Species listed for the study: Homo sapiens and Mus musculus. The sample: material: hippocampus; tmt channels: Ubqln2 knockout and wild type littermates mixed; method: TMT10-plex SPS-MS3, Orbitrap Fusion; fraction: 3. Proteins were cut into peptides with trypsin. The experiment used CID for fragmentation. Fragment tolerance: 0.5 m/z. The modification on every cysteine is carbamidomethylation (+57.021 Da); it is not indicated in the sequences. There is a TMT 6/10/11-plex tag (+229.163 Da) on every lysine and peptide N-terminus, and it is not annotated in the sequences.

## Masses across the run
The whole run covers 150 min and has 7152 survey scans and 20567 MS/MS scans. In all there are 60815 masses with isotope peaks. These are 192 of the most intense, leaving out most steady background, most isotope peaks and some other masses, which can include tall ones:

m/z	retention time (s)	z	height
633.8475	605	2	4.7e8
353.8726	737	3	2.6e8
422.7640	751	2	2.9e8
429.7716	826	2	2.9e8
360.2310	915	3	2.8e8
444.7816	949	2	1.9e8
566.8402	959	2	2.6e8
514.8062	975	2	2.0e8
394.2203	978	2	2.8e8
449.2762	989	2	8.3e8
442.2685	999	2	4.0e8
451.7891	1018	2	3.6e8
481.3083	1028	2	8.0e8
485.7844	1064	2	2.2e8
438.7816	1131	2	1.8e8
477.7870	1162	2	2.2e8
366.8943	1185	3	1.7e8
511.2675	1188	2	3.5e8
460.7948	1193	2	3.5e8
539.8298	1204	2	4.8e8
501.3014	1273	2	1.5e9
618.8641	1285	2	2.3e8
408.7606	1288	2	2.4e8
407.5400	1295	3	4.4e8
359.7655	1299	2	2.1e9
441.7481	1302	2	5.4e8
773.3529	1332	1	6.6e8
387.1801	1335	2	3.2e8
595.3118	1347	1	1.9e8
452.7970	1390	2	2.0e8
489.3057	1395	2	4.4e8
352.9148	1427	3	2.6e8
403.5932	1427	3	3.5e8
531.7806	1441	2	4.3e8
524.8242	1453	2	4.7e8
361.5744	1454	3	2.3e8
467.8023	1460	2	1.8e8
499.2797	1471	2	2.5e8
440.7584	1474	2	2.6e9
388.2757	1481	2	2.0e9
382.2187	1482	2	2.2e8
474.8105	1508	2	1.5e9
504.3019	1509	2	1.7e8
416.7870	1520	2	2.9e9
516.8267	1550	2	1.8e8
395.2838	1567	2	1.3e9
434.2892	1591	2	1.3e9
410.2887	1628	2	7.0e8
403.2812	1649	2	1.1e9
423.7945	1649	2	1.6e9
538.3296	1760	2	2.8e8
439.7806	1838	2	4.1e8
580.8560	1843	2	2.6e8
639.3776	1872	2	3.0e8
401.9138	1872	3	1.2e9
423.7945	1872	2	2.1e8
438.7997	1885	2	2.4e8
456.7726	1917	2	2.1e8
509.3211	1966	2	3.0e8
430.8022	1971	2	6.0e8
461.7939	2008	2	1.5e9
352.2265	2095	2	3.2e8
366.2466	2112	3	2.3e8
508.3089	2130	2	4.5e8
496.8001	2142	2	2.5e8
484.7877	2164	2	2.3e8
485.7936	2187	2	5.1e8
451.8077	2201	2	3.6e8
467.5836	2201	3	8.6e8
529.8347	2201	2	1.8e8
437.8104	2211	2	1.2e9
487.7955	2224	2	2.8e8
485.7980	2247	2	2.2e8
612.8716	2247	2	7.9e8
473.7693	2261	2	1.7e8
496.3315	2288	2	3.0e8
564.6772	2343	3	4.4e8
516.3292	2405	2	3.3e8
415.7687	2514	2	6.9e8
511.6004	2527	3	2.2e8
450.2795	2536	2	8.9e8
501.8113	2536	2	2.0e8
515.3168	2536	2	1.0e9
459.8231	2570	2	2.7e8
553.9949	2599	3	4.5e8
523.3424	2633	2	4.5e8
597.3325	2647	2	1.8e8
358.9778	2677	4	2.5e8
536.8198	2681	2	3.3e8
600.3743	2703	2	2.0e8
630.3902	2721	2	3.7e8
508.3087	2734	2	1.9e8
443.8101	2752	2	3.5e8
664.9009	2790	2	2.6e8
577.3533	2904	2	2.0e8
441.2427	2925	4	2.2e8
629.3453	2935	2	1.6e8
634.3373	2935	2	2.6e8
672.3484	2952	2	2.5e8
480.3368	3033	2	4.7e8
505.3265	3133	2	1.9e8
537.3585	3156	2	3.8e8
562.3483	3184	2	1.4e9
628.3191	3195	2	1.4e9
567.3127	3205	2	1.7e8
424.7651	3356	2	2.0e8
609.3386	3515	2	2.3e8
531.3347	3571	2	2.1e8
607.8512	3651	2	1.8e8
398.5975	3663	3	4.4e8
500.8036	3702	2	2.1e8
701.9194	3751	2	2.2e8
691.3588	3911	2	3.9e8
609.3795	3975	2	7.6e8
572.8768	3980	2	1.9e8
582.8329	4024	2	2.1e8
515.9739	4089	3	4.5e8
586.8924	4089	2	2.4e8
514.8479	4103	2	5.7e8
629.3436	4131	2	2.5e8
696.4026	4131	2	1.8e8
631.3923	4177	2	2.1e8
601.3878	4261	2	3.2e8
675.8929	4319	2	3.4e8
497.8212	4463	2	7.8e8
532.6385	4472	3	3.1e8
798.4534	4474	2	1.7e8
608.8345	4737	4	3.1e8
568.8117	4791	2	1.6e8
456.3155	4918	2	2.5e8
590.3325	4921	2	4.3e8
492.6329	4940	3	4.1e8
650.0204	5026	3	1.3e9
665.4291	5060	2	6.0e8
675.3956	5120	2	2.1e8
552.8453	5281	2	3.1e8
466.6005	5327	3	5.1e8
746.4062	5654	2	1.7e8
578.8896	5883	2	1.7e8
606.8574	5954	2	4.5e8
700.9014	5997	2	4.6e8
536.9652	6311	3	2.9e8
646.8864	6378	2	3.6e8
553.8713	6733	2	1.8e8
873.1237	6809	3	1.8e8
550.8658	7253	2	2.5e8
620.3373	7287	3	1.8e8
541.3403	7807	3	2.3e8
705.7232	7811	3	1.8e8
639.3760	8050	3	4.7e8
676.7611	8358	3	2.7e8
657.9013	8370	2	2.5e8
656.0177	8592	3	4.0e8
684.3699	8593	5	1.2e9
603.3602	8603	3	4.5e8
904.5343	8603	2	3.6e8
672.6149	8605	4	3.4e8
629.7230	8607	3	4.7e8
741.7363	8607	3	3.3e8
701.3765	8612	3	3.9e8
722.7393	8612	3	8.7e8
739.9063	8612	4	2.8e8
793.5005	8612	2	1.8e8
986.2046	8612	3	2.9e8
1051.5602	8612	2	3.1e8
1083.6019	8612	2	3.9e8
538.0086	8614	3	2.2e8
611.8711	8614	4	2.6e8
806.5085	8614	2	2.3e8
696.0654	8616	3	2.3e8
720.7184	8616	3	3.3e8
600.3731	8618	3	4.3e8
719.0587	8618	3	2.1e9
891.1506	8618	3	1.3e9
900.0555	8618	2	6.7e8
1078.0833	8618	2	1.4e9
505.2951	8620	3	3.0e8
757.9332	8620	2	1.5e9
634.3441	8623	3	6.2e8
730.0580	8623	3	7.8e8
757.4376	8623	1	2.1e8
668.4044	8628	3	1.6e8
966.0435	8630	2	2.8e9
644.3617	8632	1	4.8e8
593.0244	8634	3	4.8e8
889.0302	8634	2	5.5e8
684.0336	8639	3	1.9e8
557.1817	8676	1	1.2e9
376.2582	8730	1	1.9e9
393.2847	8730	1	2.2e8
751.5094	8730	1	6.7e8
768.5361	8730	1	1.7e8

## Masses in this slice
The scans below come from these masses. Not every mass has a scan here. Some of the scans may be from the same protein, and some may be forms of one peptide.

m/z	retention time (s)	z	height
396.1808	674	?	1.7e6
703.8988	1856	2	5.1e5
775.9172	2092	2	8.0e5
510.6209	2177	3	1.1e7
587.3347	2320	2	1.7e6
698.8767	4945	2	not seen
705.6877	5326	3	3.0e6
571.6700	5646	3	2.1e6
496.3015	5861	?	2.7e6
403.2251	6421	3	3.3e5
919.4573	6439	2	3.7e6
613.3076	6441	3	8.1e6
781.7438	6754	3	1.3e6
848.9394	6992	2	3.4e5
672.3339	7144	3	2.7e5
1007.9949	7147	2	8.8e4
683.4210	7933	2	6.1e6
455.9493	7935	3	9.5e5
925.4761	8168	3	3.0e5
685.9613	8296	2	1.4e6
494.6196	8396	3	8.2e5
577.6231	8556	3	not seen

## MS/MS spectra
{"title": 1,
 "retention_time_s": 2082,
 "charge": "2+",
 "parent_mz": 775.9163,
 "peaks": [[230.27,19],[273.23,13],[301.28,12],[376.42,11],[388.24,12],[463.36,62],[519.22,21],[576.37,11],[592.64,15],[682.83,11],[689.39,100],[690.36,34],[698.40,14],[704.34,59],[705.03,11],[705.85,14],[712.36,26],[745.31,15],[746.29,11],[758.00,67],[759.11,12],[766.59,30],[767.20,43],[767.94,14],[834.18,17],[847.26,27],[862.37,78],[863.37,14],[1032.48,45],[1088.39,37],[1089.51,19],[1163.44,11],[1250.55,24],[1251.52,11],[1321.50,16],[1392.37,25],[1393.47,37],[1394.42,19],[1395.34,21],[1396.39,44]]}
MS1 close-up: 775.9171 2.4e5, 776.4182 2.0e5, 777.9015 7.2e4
Peptide call: ASMGQASPESK
Assignment confidence: 99%
Annotation:
m/z 273.23: a1
m/z 301.28: b1
m/z 376.42: y1
m/z 388.24: b2
m/z 463.36: y2
m/z 519.22: b3
m/z 576.37: b4
m/z 689.39: y4
m/z 690.36: y4 13C
m/z 704.34: b5
m/z 767.20: parent-18^2+
m/z 862.37: b7
m/z 863.37: b7 13C
m/z 1032.48: y8
m/z 1088.39: b9
m/z 1089.51: b9 13C
m/z 1163.44: y9
m/z 1250.55: y10
m/z 1251.52: y10 13C

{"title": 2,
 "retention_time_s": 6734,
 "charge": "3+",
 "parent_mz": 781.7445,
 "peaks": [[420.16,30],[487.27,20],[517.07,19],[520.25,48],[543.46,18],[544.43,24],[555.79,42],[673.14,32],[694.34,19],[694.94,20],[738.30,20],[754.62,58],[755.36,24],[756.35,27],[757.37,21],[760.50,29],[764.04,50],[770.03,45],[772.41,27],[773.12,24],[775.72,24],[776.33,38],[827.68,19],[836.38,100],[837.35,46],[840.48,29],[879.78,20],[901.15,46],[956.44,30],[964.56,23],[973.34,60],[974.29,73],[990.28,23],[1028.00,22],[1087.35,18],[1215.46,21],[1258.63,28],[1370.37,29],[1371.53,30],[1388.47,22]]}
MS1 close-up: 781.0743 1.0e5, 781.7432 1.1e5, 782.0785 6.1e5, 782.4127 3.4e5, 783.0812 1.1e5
Peptide call: SLSPAATVTAELHYEQGSPR
Assignment confidence: 99%
Annotation:
m/z 487.27: y8^2+
m/z 517.07: b3
m/z 544.43: y5
m/z 555.79: b10-18^2+
m/z 673.14: y6
m/z 694.34: y12^2+
m/z 738.30: b6-18
m/z 754.62: b13^2+
m/z 756.35: b6
m/z 775.72: parent-18^3+
m/z 836.38: y7
m/z 837.35: y7 13C
m/z 956.44: b8
m/z 964.56: b16^2+
m/z 973.34: y8
m/z 1028.00: b18-17^2+ or b18-18^2+
m/z 1215.46: y10

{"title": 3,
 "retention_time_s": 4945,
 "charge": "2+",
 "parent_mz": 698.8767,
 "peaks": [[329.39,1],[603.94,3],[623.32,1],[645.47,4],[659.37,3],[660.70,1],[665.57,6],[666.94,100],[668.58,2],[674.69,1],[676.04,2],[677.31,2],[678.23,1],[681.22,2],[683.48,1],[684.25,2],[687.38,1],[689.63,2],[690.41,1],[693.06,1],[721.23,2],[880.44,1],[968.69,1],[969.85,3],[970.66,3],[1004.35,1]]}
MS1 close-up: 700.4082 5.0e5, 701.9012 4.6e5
Peptide call: VM(ox)AEAFQSLR
Assignment confidence: 60%
Annotation:
m/z 676.04: b4
m/z 721.23: y6

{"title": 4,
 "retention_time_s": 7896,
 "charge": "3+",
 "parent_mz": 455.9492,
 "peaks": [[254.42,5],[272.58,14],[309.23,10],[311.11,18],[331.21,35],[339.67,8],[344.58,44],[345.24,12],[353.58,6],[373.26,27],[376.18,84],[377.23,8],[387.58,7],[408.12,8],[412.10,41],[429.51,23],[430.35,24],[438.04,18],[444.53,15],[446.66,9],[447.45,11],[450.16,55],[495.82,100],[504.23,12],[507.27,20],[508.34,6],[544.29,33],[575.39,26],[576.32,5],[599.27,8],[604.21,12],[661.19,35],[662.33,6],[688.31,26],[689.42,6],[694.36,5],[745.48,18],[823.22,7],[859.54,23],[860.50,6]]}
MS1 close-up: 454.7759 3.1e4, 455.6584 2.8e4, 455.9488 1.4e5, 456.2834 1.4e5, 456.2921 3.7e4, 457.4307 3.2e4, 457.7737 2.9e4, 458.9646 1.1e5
Peptide call: VVFLGNMK
Assignment confidence: 99%
Annotation:
m/z 254.42: y2^2+
m/z 311.11: y3^2+
m/z 339.67: y4^2+
m/z 344.58: b4^2+
m/z 373.26: b5^2+
m/z 376.18: y1
m/z 377.23: y1 13C
m/z 430.35: b6^2+
m/z 450.16: parent-18^3+
m/z 495.82: b7^2+
m/z 507.27: y2
m/z 508.34: y2 13C
m/z 575.39: b3
m/z 576.32: b3 13C
m/z 688.31: b4
m/z 689.42: b4 13C
m/z 745.48: b5
m/z 859.54: b6
m/z 860.50: b6 13C

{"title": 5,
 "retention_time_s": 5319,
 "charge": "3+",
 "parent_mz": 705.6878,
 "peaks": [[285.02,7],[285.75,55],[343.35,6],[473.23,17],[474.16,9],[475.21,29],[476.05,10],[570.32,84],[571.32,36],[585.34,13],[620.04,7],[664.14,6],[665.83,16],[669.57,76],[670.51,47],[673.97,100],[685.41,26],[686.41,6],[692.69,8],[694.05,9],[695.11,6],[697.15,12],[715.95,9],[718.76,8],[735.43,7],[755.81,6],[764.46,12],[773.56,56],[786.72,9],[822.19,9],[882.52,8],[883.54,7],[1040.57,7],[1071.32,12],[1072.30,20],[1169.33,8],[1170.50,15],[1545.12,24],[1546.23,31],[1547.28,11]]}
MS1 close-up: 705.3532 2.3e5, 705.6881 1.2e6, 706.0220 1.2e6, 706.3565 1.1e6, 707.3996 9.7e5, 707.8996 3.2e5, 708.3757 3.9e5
Peptide call: SSAPYFSAECTDPPK
Assignment confidence: 99%
Annotation:
m/z 285.75: y3^2+
m/z 343.35: y4^2+
m/z 473.23: y2
m/z 475.21: b3
m/z 476.05: b3 13C
m/z 570.32: y3
m/z 571.32: y3 13C
m/z 585.34: b9^2+
m/z 685.41: y4
m/z 686.41: y4 13C
m/z 715.95: b11^2+
m/z 735.43: b5
m/z 764.46: b12-18^2+
m/z 773.56: b12^2+
m/z 822.19: b13^2+
m/z 882.52: b6
m/z 1040.57: b8
m/z 1169.33: b9

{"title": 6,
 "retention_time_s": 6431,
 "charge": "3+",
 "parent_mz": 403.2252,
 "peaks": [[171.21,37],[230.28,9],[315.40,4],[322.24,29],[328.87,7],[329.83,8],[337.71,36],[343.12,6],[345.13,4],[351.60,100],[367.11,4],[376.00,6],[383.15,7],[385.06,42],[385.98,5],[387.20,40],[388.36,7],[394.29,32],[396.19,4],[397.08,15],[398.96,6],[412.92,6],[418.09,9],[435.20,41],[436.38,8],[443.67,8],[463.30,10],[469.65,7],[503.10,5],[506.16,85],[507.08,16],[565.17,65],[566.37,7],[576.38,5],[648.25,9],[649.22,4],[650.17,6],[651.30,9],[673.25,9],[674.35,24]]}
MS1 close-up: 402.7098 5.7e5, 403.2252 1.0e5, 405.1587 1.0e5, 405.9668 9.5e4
Peptide call: GMFHALFR
Assignment confidence: 95%
Annotation:
m/z 322.24: y5^2+
m/z 351.60: b4^2+
m/z 387.20: b5^2+
m/z 397.08: parent-18^3+
m/z 418.09: b2
m/z 435.20: y3
m/z 436.38: y3 13C
m/z 443.67: b6^2+
m/z 506.16: y4
m/z 507.08: y4 13C
m/z 565.17: b3

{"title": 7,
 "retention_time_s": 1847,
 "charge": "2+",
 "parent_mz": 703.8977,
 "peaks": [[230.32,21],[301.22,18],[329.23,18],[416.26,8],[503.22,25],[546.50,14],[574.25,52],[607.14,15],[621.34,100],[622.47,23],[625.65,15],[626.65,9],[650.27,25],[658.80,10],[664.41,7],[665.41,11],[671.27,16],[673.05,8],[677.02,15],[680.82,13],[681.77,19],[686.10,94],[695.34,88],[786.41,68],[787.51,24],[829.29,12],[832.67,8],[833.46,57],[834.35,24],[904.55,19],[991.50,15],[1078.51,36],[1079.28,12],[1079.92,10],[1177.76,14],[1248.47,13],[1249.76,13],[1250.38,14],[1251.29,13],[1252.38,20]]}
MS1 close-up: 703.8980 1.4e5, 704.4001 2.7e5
Peptide call: VSSAPDSTGK
Assignment confidence: 99%
Annotation:
m/z 301.22: a1
m/z 329.23: b1
m/z 503.22: b3
m/z 574.25: b4
m/z 621.34: y4
m/z 622.47: y4 13C
m/z 671.27: b5
m/z 695.34: parent-18^2+
m/z 786.41: b6
m/z 787.51: b6 13C
m/z 833.46: y6
m/z 834.35: y6 13C
m/z 904.55: y7
m/z 991.50: y8
m/z 1078.51: y9

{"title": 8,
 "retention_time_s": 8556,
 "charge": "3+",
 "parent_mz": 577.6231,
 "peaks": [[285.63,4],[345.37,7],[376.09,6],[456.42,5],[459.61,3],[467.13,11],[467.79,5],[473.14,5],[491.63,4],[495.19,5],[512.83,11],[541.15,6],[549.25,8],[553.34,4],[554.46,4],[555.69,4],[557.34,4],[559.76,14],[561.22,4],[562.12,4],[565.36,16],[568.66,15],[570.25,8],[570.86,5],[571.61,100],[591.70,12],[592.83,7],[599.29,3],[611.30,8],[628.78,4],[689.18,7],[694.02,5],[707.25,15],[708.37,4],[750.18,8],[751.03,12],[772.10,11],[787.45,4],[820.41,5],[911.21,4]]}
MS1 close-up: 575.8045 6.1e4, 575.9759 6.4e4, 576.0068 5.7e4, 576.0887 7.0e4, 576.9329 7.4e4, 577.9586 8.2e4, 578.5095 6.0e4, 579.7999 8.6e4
Peptide call: FVCDCIGTGFLGR
Assignment confidence: 99%
Annotation:
m/z 512.83: b6^2+
m/z 549.25: y5
m/z 571.61: parent-18^3+
m/z 591.70: b8^2+
m/z 611.30: b9-18^2+
m/z 707.25: y7
m/z 708.37: y7 13C
m/z 820.41: y8
m/z 911.21: b5

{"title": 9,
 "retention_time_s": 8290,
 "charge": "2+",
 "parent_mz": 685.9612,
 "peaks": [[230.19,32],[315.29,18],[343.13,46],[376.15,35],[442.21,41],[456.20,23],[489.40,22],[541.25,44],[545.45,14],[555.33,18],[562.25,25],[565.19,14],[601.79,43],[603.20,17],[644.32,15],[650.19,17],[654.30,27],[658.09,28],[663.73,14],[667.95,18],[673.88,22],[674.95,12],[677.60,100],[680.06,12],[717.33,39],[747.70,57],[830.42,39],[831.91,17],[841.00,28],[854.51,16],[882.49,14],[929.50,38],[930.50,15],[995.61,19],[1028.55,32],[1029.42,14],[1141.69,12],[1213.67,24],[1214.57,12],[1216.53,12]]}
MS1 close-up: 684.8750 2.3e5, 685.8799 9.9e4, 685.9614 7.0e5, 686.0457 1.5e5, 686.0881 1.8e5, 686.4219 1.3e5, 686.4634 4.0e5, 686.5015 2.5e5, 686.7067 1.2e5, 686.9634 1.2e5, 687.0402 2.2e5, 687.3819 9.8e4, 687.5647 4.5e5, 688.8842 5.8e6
Peptide call: LVVLNNLK
Assignment confidence: 99%
Annotation:
m/z 315.29: a1
m/z 343.13: b1
m/z 376.15: y1
m/z 442.21: b2
m/z 489.40: y2
m/z 541.25: b3
m/z 603.20: y3
m/z 654.30: b4
m/z 717.33: y4
m/z 830.42: y5
m/z 882.49: b6
m/z 929.50: y6
m/z 930.50: y6 13C
m/z 995.61: b7
m/z 1028.55: y7
m/z 1029.42: y7 13C

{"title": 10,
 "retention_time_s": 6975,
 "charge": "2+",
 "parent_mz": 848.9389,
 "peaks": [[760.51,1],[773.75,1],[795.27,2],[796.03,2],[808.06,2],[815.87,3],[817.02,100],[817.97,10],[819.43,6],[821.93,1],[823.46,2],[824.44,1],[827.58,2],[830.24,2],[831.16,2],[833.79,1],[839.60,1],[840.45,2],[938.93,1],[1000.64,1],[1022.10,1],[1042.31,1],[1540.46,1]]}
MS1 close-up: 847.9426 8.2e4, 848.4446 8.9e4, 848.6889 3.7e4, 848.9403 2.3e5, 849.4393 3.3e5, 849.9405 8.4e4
Peptide call: AWNGM(ox)VGELVYGR
Assignment confidence: 60%
Annotation: no ion series assigned

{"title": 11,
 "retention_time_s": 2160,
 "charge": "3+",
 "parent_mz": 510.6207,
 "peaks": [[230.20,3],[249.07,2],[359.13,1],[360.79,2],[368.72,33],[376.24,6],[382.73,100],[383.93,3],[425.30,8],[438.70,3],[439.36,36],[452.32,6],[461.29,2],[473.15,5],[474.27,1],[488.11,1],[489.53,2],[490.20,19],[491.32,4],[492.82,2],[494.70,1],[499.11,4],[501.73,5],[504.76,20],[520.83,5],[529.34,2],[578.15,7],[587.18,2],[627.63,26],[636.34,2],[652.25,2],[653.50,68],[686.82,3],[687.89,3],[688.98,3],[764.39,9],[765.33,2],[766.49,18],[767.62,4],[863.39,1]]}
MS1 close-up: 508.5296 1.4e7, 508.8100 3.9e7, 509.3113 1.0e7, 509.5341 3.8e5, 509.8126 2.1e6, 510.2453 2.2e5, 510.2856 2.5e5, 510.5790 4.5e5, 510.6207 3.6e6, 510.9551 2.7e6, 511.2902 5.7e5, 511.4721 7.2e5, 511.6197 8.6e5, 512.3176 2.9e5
Peptide call: ENPGHIYNK
Assignment confidence: 99%
Annotation:
m/z 376.24: y1
m/z 382.73: b5^2+
m/z 439.36: b6^2+
m/z 452.32: y5^2+
m/z 490.20: y2
m/z 491.32: y2 13C
m/z 504.76: parent-18^3+
m/z 529.34: y7^2+
m/z 627.63: b4
m/z 653.50: y3
m/z 764.39: b5
m/z 765.33: b5 13C
m/z 766.49: y4
m/z 767.62: y4 13C

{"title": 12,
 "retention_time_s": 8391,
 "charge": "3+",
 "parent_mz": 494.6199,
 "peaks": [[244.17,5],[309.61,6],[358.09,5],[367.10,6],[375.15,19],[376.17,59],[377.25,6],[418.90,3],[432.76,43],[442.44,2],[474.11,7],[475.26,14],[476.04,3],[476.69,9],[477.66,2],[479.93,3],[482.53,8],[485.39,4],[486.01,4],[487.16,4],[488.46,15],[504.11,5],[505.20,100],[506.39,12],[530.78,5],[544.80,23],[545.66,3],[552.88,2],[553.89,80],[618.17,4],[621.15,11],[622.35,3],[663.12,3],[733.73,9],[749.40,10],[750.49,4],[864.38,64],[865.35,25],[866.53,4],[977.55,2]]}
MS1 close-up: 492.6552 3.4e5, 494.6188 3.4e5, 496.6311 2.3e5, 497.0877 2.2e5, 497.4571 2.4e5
Peptide call: MLFQDLEK
Assignment confidence: 99%
Annotation:
m/z 309.61: y3^2+
m/z 367.10: y4^2+
m/z 375.15: b4^2+
m/z 376.17: y1
m/z 377.25: y1 13C
m/z 432.76: b5^2+
m/z 474.11: b2
m/z 487.16: y2-18
m/z 505.20: y2
m/z 506.39: y2 13C
m/z 544.80: b7-18^2+
m/z 553.89: b7^2+
m/z 618.17: y3
m/z 621.15: b3
m/z 622.35: b3 13C
m/z 749.40: b4
m/z 750.49: b4 13C
m/z 864.38: b5
m/z 865.35: b5 13C
m/z 977.55: b6

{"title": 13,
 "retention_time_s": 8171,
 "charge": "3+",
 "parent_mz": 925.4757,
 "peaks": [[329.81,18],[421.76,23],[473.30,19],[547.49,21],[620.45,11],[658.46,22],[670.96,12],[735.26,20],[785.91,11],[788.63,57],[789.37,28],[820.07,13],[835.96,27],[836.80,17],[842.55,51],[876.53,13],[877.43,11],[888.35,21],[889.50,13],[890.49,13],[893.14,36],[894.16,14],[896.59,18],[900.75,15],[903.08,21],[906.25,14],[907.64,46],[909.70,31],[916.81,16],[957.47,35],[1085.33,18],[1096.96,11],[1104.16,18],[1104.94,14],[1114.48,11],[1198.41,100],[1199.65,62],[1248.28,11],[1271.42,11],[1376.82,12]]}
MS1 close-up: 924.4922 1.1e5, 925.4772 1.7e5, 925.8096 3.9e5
Peptide call: GPYPPSQEIPM(ox)EVFDPSPQGK
Assignment confidence: 90%
Annotation:
m/z 329.81: y4^2+
m/z 421.76: y6^2+
m/z 547.49: b3
m/z 658.46: y4
m/z 788.63: y12^2+
m/z 835.96: b13^2+
m/z 842.55: y6
m/z 909.70: b14^2+
m/z 957.47: y7
m/z 1085.33: b8
m/z 1114.48: y18^2+
m/z 1198.41: b9

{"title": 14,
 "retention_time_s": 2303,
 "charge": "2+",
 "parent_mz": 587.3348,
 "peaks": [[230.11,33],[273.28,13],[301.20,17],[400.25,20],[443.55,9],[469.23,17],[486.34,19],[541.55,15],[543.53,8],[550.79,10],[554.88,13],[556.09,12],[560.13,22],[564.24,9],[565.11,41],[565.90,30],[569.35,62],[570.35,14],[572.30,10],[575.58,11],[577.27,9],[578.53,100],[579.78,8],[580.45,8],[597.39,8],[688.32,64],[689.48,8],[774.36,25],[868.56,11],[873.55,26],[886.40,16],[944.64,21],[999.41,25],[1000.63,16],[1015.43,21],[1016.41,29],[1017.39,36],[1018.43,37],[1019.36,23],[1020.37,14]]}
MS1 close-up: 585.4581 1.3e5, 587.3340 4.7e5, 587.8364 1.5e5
Peptide call: AVCQPTLR
Assignment confidence: 99%
Annotation:
m/z 273.28: a1
m/z 301.20: b1
m/z 400.25: b2
m/z 469.23: y4-17
m/z 486.34: y4
m/z 560.13: b3
m/z 578.53: parent-18^2+
m/z 688.32: b4
m/z 689.48: b4 13C
m/z 774.36: y6
m/z 873.55: y7
m/z 886.40: b6
m/z 999.41: b7

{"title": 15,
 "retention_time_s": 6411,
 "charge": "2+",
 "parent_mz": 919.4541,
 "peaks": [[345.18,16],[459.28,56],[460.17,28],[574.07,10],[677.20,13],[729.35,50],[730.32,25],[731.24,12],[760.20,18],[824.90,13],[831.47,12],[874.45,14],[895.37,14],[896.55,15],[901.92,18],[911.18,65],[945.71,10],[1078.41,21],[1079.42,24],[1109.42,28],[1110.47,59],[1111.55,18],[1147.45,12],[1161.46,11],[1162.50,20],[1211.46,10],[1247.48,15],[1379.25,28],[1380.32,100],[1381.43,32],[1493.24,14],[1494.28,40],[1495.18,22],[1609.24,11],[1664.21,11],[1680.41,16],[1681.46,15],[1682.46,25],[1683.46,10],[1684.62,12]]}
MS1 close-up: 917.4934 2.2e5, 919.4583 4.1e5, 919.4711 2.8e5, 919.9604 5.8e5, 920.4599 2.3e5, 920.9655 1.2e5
Peptide call: DGFQGCLASVDLNGR
Assignment confidence: 98%
Annotation:
m/z 345.18: b1
m/z 459.28: y4
m/z 574.07: y5
m/z 677.20: b4
m/z 760.20: y7
m/z 831.47: y8
m/z 911.18: parent-17^2+
m/z 1078.41: b8
m/z 1147.45: b9-18
m/z 1161.46: y11
m/z 1247.48: b10-17

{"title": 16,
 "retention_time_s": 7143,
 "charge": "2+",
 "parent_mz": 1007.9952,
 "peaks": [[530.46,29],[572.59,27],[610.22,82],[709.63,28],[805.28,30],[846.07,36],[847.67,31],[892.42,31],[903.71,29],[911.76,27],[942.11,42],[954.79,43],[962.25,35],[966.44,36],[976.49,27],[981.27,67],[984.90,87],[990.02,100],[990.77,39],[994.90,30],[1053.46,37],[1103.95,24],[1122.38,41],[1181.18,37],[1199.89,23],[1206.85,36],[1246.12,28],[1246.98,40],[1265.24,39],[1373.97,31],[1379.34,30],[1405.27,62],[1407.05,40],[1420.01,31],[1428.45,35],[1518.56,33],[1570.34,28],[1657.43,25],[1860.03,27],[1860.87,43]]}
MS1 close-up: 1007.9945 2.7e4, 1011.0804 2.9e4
Peptide call: ENNYTYEFDFSK
Assignment confidence: 90%
Annotation:
m/z 610.22: y3
m/z 1265.24: y8
m/z 1405.27: b9
m/z 1428.45: y9

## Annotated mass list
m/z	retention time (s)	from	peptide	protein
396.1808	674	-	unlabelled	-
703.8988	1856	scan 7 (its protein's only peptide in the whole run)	VSSAPDSTGK	Pex13 (rests on one peptide)
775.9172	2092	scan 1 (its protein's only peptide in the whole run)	ASMGQASPESK	Plxdc2 (rests on one peptide)
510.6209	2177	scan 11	ENPGHIYNK	Tmem9b
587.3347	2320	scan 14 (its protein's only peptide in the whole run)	AVCQPTLR	Wwc2 (rests on one peptide)
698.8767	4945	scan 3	VM(ox)AEAFQSLR (uncertain)	Gria1, if the peptide is right
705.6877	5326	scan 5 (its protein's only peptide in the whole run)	SSAPYFSAECTDPPK	Tbck (rests on one peptide)
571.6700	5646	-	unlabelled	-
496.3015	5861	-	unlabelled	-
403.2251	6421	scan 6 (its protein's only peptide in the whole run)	GMFHALFR	Slc25a14 (rests on one peptide)
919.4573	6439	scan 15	DGFQGCLASVDLNGR	Nrxn2 (or a close relative)
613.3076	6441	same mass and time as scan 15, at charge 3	DGFQGCLASVDLNGR	Nrxn2 (or a close relative)
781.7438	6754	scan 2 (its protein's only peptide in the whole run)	SLSPAATVTAELHYEQGSPR	C2cd2l (rests on one peptide)
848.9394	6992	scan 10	AWNGM(ox)VGELVYGR (uncertain)	Gria1, if the peptide is right
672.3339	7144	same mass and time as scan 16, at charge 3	ENNYTYEFDFSK	Trmt5
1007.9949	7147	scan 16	ENNYTYEFDFSK	Trmt5
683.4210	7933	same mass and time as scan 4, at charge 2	VVFLGNMK	Coro2b
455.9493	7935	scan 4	VVFLGNMK	Coro2b
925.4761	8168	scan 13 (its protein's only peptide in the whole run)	GPYPPSQEIPM(ox)EVFDPSPQGK	Cacnb1 (rests on one peptide)
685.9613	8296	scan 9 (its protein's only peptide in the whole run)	LVVLNNLK	Lrrc8b (rests on one peptide)
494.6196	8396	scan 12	MLFQDLEK	Gria1
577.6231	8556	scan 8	FVCDCIGTGFLGR	Nrxn2

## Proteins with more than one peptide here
- Scans 8 and 15: 2 peptides of Neurexin-2 (Nrxn2, E9Q7X7). These scans cover residues 712-724 and 1060-1074 of its 1710 residues. 1 of the peptides could also come from a close relative.